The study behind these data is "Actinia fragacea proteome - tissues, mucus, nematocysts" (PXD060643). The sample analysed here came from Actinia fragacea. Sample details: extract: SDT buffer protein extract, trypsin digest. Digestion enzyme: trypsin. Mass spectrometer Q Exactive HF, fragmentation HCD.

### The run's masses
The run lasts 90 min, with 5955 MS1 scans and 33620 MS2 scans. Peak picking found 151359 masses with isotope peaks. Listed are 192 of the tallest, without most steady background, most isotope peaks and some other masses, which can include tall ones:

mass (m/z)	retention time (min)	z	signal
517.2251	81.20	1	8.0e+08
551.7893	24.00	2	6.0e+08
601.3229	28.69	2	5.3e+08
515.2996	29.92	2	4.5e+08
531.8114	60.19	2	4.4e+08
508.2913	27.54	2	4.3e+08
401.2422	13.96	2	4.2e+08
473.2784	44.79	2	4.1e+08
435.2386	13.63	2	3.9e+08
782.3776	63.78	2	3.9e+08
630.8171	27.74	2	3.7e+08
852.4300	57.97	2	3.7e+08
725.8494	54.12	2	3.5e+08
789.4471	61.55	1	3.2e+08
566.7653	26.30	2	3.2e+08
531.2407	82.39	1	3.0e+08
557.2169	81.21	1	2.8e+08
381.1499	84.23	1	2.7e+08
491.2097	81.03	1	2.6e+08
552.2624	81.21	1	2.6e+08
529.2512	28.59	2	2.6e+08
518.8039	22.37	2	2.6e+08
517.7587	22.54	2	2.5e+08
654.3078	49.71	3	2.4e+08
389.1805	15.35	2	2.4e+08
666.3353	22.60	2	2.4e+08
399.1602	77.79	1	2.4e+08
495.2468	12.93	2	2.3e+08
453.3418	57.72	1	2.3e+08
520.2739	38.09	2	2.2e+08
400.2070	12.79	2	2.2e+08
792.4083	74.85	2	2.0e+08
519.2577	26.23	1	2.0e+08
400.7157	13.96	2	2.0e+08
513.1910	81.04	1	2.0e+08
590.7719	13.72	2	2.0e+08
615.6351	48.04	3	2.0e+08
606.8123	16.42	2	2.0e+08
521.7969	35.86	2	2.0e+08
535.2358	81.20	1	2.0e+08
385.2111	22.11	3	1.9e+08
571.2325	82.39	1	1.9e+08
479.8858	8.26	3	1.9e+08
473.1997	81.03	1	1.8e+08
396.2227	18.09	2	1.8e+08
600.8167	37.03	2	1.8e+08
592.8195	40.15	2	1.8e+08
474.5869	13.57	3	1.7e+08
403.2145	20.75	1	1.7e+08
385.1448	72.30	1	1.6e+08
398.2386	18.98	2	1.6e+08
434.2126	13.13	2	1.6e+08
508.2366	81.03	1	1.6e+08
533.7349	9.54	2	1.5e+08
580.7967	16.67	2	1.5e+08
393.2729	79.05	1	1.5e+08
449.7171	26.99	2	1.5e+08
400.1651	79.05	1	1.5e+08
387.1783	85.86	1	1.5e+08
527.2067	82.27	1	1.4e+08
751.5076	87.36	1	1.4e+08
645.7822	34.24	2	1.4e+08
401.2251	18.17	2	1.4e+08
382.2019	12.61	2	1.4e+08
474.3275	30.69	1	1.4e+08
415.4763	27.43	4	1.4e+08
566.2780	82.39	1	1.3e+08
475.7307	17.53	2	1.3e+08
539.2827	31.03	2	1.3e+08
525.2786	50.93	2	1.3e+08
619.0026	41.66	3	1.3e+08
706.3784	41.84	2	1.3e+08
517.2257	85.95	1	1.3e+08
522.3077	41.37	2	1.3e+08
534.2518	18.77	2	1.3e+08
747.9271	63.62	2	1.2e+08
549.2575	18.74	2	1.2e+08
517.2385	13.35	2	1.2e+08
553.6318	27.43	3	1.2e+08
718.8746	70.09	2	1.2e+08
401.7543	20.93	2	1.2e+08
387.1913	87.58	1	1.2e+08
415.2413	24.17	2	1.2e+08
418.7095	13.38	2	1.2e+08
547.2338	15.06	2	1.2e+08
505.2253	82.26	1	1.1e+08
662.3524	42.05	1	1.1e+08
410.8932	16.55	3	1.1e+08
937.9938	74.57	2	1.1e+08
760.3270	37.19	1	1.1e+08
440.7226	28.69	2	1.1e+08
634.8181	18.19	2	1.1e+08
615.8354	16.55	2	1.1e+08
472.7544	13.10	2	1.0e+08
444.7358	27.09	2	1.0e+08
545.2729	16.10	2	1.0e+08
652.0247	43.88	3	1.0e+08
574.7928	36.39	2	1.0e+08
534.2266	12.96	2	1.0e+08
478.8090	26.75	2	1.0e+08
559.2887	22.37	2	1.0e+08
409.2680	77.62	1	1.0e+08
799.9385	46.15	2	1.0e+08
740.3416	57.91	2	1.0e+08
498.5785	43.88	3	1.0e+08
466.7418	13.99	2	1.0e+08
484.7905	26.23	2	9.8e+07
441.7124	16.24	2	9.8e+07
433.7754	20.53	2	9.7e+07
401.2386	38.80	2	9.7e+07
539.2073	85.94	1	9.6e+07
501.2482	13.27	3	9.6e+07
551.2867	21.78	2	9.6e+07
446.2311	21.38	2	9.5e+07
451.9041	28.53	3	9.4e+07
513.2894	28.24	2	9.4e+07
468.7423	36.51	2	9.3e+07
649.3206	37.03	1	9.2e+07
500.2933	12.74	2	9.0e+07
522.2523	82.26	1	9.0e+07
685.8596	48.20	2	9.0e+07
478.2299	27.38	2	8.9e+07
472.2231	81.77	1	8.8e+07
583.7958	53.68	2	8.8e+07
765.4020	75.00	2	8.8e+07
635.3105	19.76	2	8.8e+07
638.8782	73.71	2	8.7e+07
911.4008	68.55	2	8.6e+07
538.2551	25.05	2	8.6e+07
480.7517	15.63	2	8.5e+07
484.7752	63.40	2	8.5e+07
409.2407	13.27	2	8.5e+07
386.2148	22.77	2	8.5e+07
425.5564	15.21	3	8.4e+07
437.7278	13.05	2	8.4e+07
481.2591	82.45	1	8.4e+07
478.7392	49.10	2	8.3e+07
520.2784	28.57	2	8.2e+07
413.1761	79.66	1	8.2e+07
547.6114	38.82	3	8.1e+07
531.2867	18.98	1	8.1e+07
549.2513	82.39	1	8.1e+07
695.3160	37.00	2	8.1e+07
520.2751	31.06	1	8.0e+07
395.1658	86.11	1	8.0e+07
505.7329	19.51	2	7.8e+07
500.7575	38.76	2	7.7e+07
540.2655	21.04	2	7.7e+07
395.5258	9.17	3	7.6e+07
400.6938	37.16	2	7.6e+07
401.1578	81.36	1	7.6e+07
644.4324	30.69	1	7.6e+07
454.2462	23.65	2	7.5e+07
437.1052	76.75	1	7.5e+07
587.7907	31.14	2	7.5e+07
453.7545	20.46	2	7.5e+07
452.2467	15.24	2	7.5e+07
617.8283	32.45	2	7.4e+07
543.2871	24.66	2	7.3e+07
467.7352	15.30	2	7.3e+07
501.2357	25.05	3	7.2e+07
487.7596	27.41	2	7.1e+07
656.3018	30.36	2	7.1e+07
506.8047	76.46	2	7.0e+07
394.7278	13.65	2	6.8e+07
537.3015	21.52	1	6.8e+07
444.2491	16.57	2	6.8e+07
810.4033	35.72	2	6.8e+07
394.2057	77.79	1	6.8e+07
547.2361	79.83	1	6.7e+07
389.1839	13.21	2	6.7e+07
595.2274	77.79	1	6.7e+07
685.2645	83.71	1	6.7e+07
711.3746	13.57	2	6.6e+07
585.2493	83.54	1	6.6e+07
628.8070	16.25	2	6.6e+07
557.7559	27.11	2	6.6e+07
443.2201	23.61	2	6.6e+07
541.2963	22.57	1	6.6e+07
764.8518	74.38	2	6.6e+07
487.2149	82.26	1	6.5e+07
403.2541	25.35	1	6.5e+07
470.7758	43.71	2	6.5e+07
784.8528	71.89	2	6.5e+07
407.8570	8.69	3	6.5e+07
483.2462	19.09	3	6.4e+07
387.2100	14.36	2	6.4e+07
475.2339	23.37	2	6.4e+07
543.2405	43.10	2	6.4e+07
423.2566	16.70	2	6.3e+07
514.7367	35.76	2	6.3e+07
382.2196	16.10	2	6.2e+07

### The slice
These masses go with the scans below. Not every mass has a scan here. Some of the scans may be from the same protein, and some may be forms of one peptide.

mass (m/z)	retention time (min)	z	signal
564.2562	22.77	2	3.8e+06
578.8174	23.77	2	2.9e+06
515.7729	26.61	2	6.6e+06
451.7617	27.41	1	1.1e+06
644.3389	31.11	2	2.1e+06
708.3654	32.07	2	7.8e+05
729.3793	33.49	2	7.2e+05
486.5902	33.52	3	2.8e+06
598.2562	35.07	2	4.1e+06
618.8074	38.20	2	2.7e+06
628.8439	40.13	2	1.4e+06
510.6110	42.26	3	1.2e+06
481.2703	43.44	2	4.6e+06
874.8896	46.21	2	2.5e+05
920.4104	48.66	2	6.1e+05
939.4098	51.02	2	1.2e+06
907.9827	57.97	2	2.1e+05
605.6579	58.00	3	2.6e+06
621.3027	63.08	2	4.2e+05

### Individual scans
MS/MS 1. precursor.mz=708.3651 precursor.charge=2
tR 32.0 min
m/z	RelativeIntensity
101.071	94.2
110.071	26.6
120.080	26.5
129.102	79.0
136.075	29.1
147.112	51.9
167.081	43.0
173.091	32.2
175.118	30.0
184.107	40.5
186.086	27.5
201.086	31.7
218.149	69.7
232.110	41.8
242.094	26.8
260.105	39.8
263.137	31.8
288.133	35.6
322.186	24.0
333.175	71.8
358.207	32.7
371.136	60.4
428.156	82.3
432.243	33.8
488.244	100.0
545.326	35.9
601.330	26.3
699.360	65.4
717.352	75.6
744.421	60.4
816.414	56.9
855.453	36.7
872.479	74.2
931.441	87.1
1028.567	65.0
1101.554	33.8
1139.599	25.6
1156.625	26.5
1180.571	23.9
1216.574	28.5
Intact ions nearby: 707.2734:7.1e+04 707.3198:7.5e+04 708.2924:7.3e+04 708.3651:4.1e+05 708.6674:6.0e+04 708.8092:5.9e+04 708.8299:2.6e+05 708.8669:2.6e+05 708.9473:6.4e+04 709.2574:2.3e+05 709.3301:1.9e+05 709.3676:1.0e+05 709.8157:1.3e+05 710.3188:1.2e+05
Putative peptide: QMQGVQAQLVDAK (near certain, 99%)
Annotation: 101.071 [a1], 129.102 [y1-H2O], 147.112 [y1], 186.086 [internal QG], 218.149 [y2], 232.110 [a2], 242.094 [b2-H2O], 260.105 [b2], 333.175 [y3], 371.136 [b3-NH3], 428.156 [b4-NH3], 432.243 [y4], 545.326 [y5], 699.360 [precursor-H2O++], 744.421 [y7], 855.453 [y8-NH3], 872.479 [y8], 1028.567 [y10], 1139.599 [y11-NH3], 1156.625 [y11], 1180.571 [b11-H2O]
Looks chimeric with: AEDGLDSQLPSER [z=2] - 175.118 [y1], 201.086 [b2], 488.244 [y4], 601.330 [y5], 816.414 [y7], 931.441 [y8], 1101.554 [y10], 1216.574 [y11]

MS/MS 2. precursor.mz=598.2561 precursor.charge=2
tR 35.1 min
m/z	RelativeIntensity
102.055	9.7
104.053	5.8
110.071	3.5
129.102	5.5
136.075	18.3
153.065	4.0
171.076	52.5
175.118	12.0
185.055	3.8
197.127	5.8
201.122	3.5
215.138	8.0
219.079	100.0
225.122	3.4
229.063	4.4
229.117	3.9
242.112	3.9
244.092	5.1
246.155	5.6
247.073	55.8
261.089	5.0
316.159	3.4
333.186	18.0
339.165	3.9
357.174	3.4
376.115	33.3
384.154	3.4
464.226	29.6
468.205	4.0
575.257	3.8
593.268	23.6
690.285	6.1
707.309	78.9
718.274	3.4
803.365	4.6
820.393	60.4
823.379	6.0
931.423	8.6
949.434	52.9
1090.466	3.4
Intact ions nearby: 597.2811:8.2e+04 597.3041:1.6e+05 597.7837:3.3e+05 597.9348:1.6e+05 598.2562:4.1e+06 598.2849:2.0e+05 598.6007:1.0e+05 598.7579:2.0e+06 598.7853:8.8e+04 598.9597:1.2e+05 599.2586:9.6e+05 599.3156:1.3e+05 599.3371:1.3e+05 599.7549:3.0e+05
Putative peptide: DMELNEMSAR (near certain, 99%)
Annotation: 102.055 [imm(E)], 104.053 [imm(M)], 175.118 [y1], 219.079 [a2], 229.063 [b2-H2O], 244.092 [internal NE], 246.155 [y2], 247.073 [b2], 261.089 [internal ME], 316.159 [y3-NH3], 333.186 [y3], 339.165 [internal ELN-H2O], 357.174 [internal ELN], 376.115 [b3], 464.226 [y4], 575.257 [y5-H2O], 593.268 [y5], 690.285 [y6-NH3], 707.309 [y6], 803.365 [y7-NH3], 820.393 [y7], 931.423 [y8-H2O], 949.434 [y8]

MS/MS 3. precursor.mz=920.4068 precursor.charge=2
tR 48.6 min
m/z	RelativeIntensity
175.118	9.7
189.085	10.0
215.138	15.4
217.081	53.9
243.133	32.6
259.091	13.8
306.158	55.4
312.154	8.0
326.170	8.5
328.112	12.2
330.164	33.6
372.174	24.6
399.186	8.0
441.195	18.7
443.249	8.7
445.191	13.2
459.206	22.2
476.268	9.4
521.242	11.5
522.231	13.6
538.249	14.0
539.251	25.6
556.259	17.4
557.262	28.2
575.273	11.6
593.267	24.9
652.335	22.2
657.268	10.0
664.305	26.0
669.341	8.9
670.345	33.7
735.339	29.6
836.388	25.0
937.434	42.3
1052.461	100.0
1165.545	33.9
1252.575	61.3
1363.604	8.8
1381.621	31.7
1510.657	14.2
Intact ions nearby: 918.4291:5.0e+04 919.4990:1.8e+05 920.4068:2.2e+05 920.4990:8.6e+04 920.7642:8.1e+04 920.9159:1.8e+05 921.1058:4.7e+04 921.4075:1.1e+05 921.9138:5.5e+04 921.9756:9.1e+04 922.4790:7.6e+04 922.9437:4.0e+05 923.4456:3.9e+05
Putative peptide: SELEESIDTTAAATDMR (very likely, 90%)
Annotation: 175.118 [y1], 189.085 [a2], 215.138 [internal EL-CO], 217.081 [b2], 243.133 [internal EL], 259.091 [internal EE], 306.158 [y2], 312.154 [b3-H2O], 330.164 [b3], 372.174 [internal ELE], 441.195 [b4-H2O], 445.191 [internal ESID], 459.206 [b4], 522.231 [y4], 593.267 [y5], 657.268 [b6-H2O], 664.305 [y6], 735.339 [y7], 836.388 [y8], 937.434 [y9], 1052.461 [y10], 1165.545 [y11], 1252.575 [y12], 1363.604 [y13-H2O], 1381.621 [y13], 1510.657 [y14]

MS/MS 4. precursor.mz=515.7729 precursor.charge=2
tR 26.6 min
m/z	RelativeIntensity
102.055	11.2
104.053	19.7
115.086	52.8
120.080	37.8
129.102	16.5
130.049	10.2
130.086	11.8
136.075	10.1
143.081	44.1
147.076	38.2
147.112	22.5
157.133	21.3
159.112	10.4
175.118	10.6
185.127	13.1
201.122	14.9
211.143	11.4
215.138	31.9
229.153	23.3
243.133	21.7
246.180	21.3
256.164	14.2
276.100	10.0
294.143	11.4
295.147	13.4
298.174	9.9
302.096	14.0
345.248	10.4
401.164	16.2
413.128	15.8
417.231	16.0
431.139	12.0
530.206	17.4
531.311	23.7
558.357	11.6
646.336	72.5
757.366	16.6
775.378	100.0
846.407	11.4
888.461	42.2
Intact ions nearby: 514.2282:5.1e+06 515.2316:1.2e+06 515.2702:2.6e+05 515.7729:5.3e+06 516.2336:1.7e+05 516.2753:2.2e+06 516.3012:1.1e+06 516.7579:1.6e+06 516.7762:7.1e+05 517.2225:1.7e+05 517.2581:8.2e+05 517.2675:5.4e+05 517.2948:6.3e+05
Putative peptide: AALEDADVVK (near certain, 99%)
Annotation: 102.055 [imm(E)], 115.086 [a2], 129.102 [y1-H2O], 130.086 [y1-NH3], 143.081 [b2], 147.112 [y1], 157.133 [internal AL-CO], 185.127 [internal AL], 215.138 [internal LE-CO], 229.153 [y2-NH3], 243.133 [internal LE], 246.180 [y2], 256.164 [b3], 302.096 [internal DAD], 345.248 [y3], 401.164 [internal DADV], 431.139 [internal EDAD], 531.311 [y5], 646.336 [y6], 757.366 [y7-H2O], 775.378 [y7], 888.461 [y8]

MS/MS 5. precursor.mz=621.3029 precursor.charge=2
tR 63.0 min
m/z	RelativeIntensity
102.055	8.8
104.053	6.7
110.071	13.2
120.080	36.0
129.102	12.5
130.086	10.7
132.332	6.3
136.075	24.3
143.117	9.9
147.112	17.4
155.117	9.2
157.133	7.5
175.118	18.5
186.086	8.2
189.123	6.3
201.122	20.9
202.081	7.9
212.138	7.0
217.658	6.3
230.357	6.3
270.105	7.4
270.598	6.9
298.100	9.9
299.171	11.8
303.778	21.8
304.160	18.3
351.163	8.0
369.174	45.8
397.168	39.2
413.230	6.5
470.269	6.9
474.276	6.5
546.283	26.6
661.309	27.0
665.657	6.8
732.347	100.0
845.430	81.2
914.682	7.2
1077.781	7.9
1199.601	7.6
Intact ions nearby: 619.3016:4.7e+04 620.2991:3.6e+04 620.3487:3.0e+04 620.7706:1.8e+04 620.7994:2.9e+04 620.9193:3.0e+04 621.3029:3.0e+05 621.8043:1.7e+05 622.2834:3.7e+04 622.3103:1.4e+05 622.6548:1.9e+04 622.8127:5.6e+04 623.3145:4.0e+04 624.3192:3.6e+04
Putative peptide: (pyro)-QDAVIADLEER (near certain, 99%)
Annotation: 102.055 [imm(E)], 175.118 [y1], 270.105 [a3], 298.100 [b3], 304.160 [y2], 369.174 [a4], 397.168 [b4], 546.283 [y4], 661.309 [y5], 732.347 [y6], 845.430 [y7]

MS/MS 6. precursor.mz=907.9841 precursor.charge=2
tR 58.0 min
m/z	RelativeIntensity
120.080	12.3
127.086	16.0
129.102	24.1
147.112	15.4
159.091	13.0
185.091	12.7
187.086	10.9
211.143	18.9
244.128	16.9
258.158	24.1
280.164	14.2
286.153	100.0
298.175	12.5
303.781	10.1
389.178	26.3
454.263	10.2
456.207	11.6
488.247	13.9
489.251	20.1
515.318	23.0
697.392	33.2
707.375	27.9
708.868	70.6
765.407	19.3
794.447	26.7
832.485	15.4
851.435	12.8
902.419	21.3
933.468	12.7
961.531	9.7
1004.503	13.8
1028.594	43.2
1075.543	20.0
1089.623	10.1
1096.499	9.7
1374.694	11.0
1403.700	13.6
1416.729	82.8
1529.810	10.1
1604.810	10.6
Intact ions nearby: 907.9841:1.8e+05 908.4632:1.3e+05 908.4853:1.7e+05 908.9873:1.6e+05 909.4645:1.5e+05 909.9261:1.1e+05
Putative peptide: VWIPDDKEGFLPASIK (very likely, 90%)
Annotation: 120.080 [imm(F)], 129.102 [y1-H2O], 147.112 [y1], 159.091 [imm(W)], 211.143 [internal IP], 244.128 [internal DK], 258.158 [a2], 286.153 [b2], 456.207 [internal PDDK], 515.318 [y5], 708.868 [y13++], 765.407 [y14++], 832.485 [y8], 961.531 [y9], 1089.623 [y10], 1416.729 [y13], 1529.810 [y14]

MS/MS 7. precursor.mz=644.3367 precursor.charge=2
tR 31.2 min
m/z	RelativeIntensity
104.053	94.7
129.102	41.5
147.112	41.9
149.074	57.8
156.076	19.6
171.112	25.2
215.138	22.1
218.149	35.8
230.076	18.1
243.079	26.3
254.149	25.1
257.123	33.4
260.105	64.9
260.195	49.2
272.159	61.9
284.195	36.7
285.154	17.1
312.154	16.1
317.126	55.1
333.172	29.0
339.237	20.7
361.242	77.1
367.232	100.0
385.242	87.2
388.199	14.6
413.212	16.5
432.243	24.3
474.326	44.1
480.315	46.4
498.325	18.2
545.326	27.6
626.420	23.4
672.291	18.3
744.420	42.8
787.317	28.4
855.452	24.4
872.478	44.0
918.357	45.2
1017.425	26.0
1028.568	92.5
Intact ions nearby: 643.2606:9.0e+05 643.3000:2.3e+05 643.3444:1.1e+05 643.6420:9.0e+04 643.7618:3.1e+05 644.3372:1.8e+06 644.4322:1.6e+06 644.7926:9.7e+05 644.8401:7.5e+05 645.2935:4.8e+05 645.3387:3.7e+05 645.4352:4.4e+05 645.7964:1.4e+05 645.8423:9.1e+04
Compared with scan 1, this peptide measures about 128.06 Da lighter. The peaks in common include that scan's y1, y2, y3, y4, y5, y7, y8 and y10.
Putative peptide: MQGVQAQLVDAK (near certain, 99%)
Annotation: 104.053 [imm(M)], 129.102 [y1-H2O], 147.112 [y1], 218.149 [y2], 243.079 [b2-NH3], 260.105 [b2], 285.154 [internal QGV], 317.126 [b3], 333.172 [y3], 413.212 [internal QGVQ], 432.243 [y4], 545.326 [y5], 744.420 [y7], 855.452 [y8-NH3], 872.478 [y8], 1028.568 [y10]

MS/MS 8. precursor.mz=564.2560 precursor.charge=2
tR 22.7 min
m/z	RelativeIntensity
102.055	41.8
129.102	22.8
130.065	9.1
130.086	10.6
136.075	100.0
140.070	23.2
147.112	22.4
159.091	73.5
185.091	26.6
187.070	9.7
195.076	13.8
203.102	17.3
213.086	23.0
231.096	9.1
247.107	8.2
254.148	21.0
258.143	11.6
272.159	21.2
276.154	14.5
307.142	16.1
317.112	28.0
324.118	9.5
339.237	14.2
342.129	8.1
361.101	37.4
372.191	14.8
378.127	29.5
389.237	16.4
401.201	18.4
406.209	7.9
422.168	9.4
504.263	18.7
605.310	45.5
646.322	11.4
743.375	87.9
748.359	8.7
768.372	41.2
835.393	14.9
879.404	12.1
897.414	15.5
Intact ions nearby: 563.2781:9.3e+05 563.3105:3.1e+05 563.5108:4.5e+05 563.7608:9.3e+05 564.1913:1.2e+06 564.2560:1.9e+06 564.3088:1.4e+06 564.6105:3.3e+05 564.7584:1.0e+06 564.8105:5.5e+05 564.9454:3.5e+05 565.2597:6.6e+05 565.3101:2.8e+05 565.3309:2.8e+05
Putative peptide: ETEYTDLEK (near certain, 99%)
Annotation: 102.055 [a1], 129.102 [y1-H2O], 130.086 [y1-NH3], 136.075 [imm(Y)], 147.112 [y1], 203.102 [a2], 213.086 [b2-H2O], 231.096 [b2], 258.143 [y2-H2O], 276.154 [y2], 342.129 [b3-H2O], 389.237 [y3], 504.263 [y4], 605.310 [y5], 768.372 [y6], 879.404 [y7-H2O], 897.414 [y7]

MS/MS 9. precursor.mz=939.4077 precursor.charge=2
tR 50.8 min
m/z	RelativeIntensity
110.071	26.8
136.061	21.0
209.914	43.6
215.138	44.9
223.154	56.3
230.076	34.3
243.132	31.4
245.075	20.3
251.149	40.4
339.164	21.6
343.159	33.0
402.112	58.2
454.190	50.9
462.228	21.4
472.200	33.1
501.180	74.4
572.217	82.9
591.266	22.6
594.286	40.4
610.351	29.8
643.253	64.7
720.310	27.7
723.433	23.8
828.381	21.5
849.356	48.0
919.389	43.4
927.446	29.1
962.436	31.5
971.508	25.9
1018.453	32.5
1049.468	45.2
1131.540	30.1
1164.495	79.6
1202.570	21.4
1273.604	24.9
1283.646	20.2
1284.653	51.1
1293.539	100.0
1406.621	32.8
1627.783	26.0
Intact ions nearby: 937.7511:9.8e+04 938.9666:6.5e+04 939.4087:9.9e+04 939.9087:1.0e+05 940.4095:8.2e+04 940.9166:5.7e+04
Putative peptide: EINDLEDSLEEEESAR (very likely, 90%)
Annotation: 215.138 [a2], 243.132 [b2], 339.164 [b3-H2O], 343.159 [internal IND], 454.190 [b4-H2O], 462.228 [y4], 472.200 [b4], 591.266 [y5], 720.310 [y6], 849.356 [y7], 962.436 [y8], 1049.468 [y9], 1164.495 [y10], 1293.539 [y11], 1406.621 [y12]

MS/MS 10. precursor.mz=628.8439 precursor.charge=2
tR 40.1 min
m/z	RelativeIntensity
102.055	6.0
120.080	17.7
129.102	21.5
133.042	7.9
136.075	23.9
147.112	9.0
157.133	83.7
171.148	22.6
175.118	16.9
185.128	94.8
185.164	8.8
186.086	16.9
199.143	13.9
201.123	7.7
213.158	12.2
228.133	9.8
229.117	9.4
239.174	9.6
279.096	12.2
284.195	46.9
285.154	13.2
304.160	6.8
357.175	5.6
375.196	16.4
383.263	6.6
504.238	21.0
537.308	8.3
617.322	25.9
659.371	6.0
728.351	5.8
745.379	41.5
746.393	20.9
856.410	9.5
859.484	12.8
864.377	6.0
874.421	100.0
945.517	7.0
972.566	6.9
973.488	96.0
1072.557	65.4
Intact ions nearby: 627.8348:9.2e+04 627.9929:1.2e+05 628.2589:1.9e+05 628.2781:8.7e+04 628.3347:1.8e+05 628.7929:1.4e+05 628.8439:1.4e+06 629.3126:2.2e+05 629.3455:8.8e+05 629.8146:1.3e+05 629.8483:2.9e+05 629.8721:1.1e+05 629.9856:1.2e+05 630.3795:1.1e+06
Putative peptide: AIVVEQLEAER (near certain, 99%)
Annotation: 102.055 [imm(E)], 157.133 [a2], 171.148 [internal VV-CO], 175.118 [y1], 185.128 [b2], 185.164 [internal IV-CO], 199.143 [internal VV], 201.123 [internal VE-CO], 213.158 [internal IV], 229.117 [internal VE], 284.195 [b3], 304.160 [y2], 357.175 [internal VEQ], 375.196 [y3], 383.263 [b4], 504.238 [y4], 617.322 [y5], 728.351 [y6-NH3], 745.379 [y6], 856.410 [y7-H2O], 874.421 [y7], 973.488 [y8], 1072.557 [y9]

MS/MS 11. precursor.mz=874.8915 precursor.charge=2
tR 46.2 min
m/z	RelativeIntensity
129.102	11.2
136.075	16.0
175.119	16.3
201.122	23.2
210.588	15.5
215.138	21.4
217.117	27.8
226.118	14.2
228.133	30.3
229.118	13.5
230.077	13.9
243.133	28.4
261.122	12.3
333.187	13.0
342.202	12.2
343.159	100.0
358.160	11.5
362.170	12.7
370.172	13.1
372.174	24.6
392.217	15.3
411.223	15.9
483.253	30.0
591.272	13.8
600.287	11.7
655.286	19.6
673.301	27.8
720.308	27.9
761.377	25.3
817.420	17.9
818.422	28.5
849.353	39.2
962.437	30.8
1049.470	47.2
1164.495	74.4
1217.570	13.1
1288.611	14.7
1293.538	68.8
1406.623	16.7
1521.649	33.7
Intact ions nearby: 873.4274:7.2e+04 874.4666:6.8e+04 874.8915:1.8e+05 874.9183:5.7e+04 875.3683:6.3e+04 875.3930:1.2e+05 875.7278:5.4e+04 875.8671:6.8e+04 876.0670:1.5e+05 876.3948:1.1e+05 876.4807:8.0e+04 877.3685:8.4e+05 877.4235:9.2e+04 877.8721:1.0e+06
Compared with scan 9, the neutral mass is about 129.03 Da lighter. Shared peaks include scan 9's y5, y6, y7, y8, y9, y10, y11 and y12. Shifted by that mass: scan 9's b4 to 343.159 (b3 here), y4 to 333.187 (y3 here).
Putative peptide: INDLEDSLEEEESAR (near certain, 99%)
Annotation: 175.119 [y1], 201.122 [internal SL], 215.138 [internal LE-CO], 228.133 [b2], 229.118 [internal DL], 230.077 [internal ND], 243.133 [internal LE], 333.187 [y3], 343.159 [b3], 358.160 [internal DLE], 372.174 [internal LEE], 591.272 [y5], 720.308 [y6], 849.353 [y7], 962.437 [y8], 1049.470 [y9], 1164.495 [y10], 1293.538 [y11], 1406.623 [y12], 1521.649 [y13]

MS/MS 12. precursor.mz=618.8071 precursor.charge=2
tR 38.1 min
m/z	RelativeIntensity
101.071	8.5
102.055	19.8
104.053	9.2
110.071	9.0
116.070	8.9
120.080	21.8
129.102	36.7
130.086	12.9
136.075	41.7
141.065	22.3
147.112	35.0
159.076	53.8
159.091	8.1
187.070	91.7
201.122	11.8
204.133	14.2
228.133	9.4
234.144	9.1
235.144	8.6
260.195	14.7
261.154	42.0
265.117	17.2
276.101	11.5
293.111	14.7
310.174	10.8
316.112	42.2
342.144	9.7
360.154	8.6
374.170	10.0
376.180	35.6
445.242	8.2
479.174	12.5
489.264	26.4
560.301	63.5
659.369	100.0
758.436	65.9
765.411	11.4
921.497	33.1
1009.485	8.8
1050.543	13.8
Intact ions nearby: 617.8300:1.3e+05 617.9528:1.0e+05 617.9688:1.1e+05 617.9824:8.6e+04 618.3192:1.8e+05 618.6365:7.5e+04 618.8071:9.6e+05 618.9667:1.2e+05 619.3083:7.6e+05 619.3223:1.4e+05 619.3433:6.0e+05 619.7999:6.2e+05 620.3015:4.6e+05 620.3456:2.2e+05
Putative peptide: GEEYVVALDGGK (near certain, 99%)
Annotation: 102.055 [imm(E)], 129.102 [y1-H2O], 130.086 [y1-NH3], 136.075 [imm(Y)], 147.112 [y1], 159.076 [a2], 187.070 [b2], 204.133 [y2], 261.154 [y3], 265.117 [internal EY-CO], 293.111 [internal EY], 316.112 [b3], 376.180 [y4], 479.174 [b4], 489.264 [y5], 560.301 [y6], 659.369 [y7], 758.436 [y8], 921.497 [y9], 1050.543 [y10]

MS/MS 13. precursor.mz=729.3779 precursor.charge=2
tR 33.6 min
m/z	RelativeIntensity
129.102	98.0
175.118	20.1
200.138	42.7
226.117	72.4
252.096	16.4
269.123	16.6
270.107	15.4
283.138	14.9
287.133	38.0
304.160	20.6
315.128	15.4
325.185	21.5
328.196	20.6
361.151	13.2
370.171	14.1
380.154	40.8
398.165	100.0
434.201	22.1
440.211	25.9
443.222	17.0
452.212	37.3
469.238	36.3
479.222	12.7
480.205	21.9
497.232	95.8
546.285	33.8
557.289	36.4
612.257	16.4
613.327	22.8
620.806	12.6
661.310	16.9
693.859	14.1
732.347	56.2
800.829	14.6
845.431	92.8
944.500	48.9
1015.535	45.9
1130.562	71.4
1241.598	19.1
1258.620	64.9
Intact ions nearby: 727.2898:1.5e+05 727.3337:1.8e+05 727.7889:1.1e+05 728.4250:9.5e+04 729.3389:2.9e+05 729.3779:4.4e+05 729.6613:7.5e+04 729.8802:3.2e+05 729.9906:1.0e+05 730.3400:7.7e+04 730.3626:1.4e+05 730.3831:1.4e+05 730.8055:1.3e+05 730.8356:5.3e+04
Compared with scan 5, this peptide measures about 216.15 Da heavier. Shared peaks include scan 5's y1, y2, y4, y5, y6 and y7. Moved by the same mass: scan 5's b4 to 613.327 (b6 here).
Putative peptide: AKQDAVIADLEER (near certain, 99%)
Annotation: 175.118 [y1], 200.138 [b2], 287.133 [y2-NH3], 304.160 [y2], 315.128 [internal QDA], 328.196 [b3], 443.222 [b4], 497.232 [b5-NH3], 546.285 [y4], 613.327 [b6], 620.806 [y11-H2O++], 661.310 [y5], 693.859 [y12++], 732.347 [y6], 845.431 [y7], 944.500 [y8], 1015.535 [y9], 1130.562 [y10], 1241.598 [y11-NH3], 1258.620 [y11]

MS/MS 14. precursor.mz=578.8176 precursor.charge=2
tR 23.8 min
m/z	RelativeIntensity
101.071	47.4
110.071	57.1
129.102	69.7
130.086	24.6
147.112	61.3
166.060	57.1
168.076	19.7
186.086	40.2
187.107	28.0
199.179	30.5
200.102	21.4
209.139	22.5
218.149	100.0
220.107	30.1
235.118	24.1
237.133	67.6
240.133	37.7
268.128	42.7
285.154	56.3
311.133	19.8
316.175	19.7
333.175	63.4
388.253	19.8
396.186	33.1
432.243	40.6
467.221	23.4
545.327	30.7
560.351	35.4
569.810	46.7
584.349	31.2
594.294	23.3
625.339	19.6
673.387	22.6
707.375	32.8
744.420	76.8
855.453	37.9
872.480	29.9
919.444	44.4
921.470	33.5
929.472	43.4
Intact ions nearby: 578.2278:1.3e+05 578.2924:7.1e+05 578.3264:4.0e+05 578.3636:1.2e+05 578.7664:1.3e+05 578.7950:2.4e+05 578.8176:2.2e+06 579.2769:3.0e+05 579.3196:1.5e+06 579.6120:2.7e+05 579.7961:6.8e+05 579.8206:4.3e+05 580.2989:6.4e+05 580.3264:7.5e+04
Relative to scan 7, this peptide measures about 131.04 Da lighter. Recurring here: scan 7's y1, y2, y3, y4, y5, y7 and y8. Moved by the same mass: scan 7's b3 to 186.086 (b2 here).
Putative peptide: QGVQAQLVDAK (near certain, 99%)
Annotation: 101.071 [a1], 129.102 [y1-H2O], 130.086 [y1-NH3], 147.112 [y1], 168.076 [b2-H2O], 186.086 [b2], 200.102 [internal QA], 218.149 [y2], 268.128 [b3-NH3], 285.154 [b3], 333.175 [y3], 396.186 [b4-NH3], 432.243 [y4], 467.221 [b5-NH3], 545.327 [y5], 569.810 [precursor-H2O++], 594.294 [b6-H2O], 673.387 [y6], 707.375 [b7-H2O], 744.420 [y7], 855.453 [y8-NH3], 872.480 [y8], 921.470 [b9-H2O]

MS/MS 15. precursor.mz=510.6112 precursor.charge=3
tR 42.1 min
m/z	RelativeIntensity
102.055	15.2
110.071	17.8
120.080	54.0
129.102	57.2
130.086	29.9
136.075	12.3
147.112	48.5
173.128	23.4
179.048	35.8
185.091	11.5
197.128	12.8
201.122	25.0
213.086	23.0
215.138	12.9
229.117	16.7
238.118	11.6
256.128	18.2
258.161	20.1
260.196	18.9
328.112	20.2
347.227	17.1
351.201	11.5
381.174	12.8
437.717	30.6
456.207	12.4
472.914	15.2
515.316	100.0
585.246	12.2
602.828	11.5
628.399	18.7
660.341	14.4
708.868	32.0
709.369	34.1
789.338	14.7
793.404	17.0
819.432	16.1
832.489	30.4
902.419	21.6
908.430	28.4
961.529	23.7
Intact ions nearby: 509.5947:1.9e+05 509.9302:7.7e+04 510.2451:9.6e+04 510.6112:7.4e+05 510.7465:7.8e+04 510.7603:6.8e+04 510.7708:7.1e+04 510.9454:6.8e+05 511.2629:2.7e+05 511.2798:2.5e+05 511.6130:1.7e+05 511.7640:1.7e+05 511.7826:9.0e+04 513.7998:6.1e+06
Against scan 6, the neutral mass is about 285.14 Da lighter. Shared peaks include that scan's y1, y5, y8, y9 and y13++.
Putative peptide: IPDDKEGFLPASIK (near certain, 99%)
Annotation: 102.055 [imm(E)], 120.080 [imm(F)], 129.102 [y1-H2O], 130.086 [y1-NH3], 147.112 [y1], 185.091 [internal PD-CO], 201.122 [y4-NH3++], 213.086 [internal PD], 238.118 [internal PAS-H2O], 256.128 [internal PAS], 258.161 [y5++], 260.196 [y2], 328.112 [internal PDD], 347.227 [y3], 456.207 [internal PDDK], 472.914 [y13+++], 515.316 [y5], 585.246 [internal PDDKE], 602.828 [y11++], 628.399 [y6], 660.341 [y12++], 708.868 [y13++], 709.369 [y13++ iso1], 832.489 [y8], 902.419 [b8], 961.529 [y9]

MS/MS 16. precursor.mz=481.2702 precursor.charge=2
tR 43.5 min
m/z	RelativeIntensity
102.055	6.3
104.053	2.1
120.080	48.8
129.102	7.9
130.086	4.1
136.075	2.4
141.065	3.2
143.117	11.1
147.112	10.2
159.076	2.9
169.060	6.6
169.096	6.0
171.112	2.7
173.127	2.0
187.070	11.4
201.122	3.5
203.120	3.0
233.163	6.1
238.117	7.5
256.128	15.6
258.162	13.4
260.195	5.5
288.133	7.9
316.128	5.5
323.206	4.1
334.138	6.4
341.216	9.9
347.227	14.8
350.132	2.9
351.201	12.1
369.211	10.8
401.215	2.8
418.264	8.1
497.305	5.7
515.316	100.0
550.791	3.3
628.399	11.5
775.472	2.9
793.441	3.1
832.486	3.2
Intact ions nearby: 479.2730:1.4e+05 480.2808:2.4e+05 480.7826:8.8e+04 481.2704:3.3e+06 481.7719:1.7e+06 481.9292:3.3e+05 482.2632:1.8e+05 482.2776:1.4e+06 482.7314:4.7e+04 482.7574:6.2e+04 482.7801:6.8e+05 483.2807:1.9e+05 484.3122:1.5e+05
Compared with scan 15, the neutral mass is about 568.29 Da lighter. The peaks in common include that scan's y1, y2, y3, y5, y5++, y6 and y8. Moved by the same mass: scan 15's b8 to 334.138 (b3 here).
Putative peptide: EGFLPASIK (near certain, 99%)
Annotation: 102.055 [a1], 120.080 [imm(F)], 129.102 [y1-H2O], 130.086 [y1-NH3], 147.112 [y1], 159.076 [a2], 169.060 [b2-H2O], 169.096 [internal PA], 187.070 [b2], 201.122 [y4-NH3++], 238.117 [internal PAS-H2O], 256.128 [internal PAS], 258.162 [y5++], 260.195 [y2], 316.128 [b3-H2O], 334.138 [b3], 347.227 [y3], 369.211 [internal LPAS], 418.264 [y4], 497.305 [y5-H2O], 515.316 [y5], 628.399 [y6], 775.472 [y7], 832.486 [y8]

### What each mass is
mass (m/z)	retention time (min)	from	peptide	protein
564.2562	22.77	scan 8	ETEYTDLEK	Myosin-10-like (A0A6P8J216)
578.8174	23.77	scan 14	QGVQAQLVDAK	Myosin-10-like (A0A6P8J216)
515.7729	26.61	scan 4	AALEDADVVK	Myosin-10-like (A0A6P8J216)
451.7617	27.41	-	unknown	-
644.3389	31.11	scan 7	MQGVQAQLVDAK	Myosin-10-like (A0A6P8J216)
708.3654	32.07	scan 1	QMQGVQAQLVDAK	Myosin-10-like (A0A6P8J216)
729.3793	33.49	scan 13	AKQDAVIADLEER	Myosin-10-like (A0A6P8J216)
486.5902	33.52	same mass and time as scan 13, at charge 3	AKQDAVIADLEER	Myosin-10-like (A0A6P8J216)
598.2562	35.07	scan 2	DMELNEMSAR	Myosin-10-like (A0A6P8J216)
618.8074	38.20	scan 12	GEEYVVALDGGK	Myosin-10-like (A0A6P8J216)
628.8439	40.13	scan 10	AIVVEQLEAER	Myosin-10-like (A0A6P8J216)
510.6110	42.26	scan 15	IPDDKEGFLPASIK	Myosin-10-like (A0A6P8J216)
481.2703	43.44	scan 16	EGFLPASIK	Myosin-10-like (A0A6P8J216)
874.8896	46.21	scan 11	INDLEDSLEEEESAR	Myosin-10-like (A0A6P8J216)
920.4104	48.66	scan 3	SELEESIDTTAAATDMR	Myosin-10-like (A0A6P8J216)
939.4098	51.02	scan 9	EINDLEDSLEEEESAR	Myosin-10-like (A0A6P8J216)
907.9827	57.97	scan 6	VWIPDDKEGFLPASIK	Myosin-10-like (A0A6P8J216)
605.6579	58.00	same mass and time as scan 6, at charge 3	VWIPDDKEGFLPASIK	Myosin-10-like (A0A6P8J216)
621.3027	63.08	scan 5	(pyro)-QDAVIADLEER	Myosin-10-like (A0A6P8J216)

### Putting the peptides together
- Scans 1, 2, 3, 4, 5, 6, 7, 8, 9, 10, 11, 12, 13, 14, 15 and 16: 16 peptides of Myosin-10-like (LOC116307794, A0A6P8J216, Actinia tenebrosa). These scans cover residues 30-45, 49-60, 860-868, 878-888, 939-954, 1018-1030, 1077-1086, 1141-1157, 1353-1365 and 1373-1382 of its 1961 residues.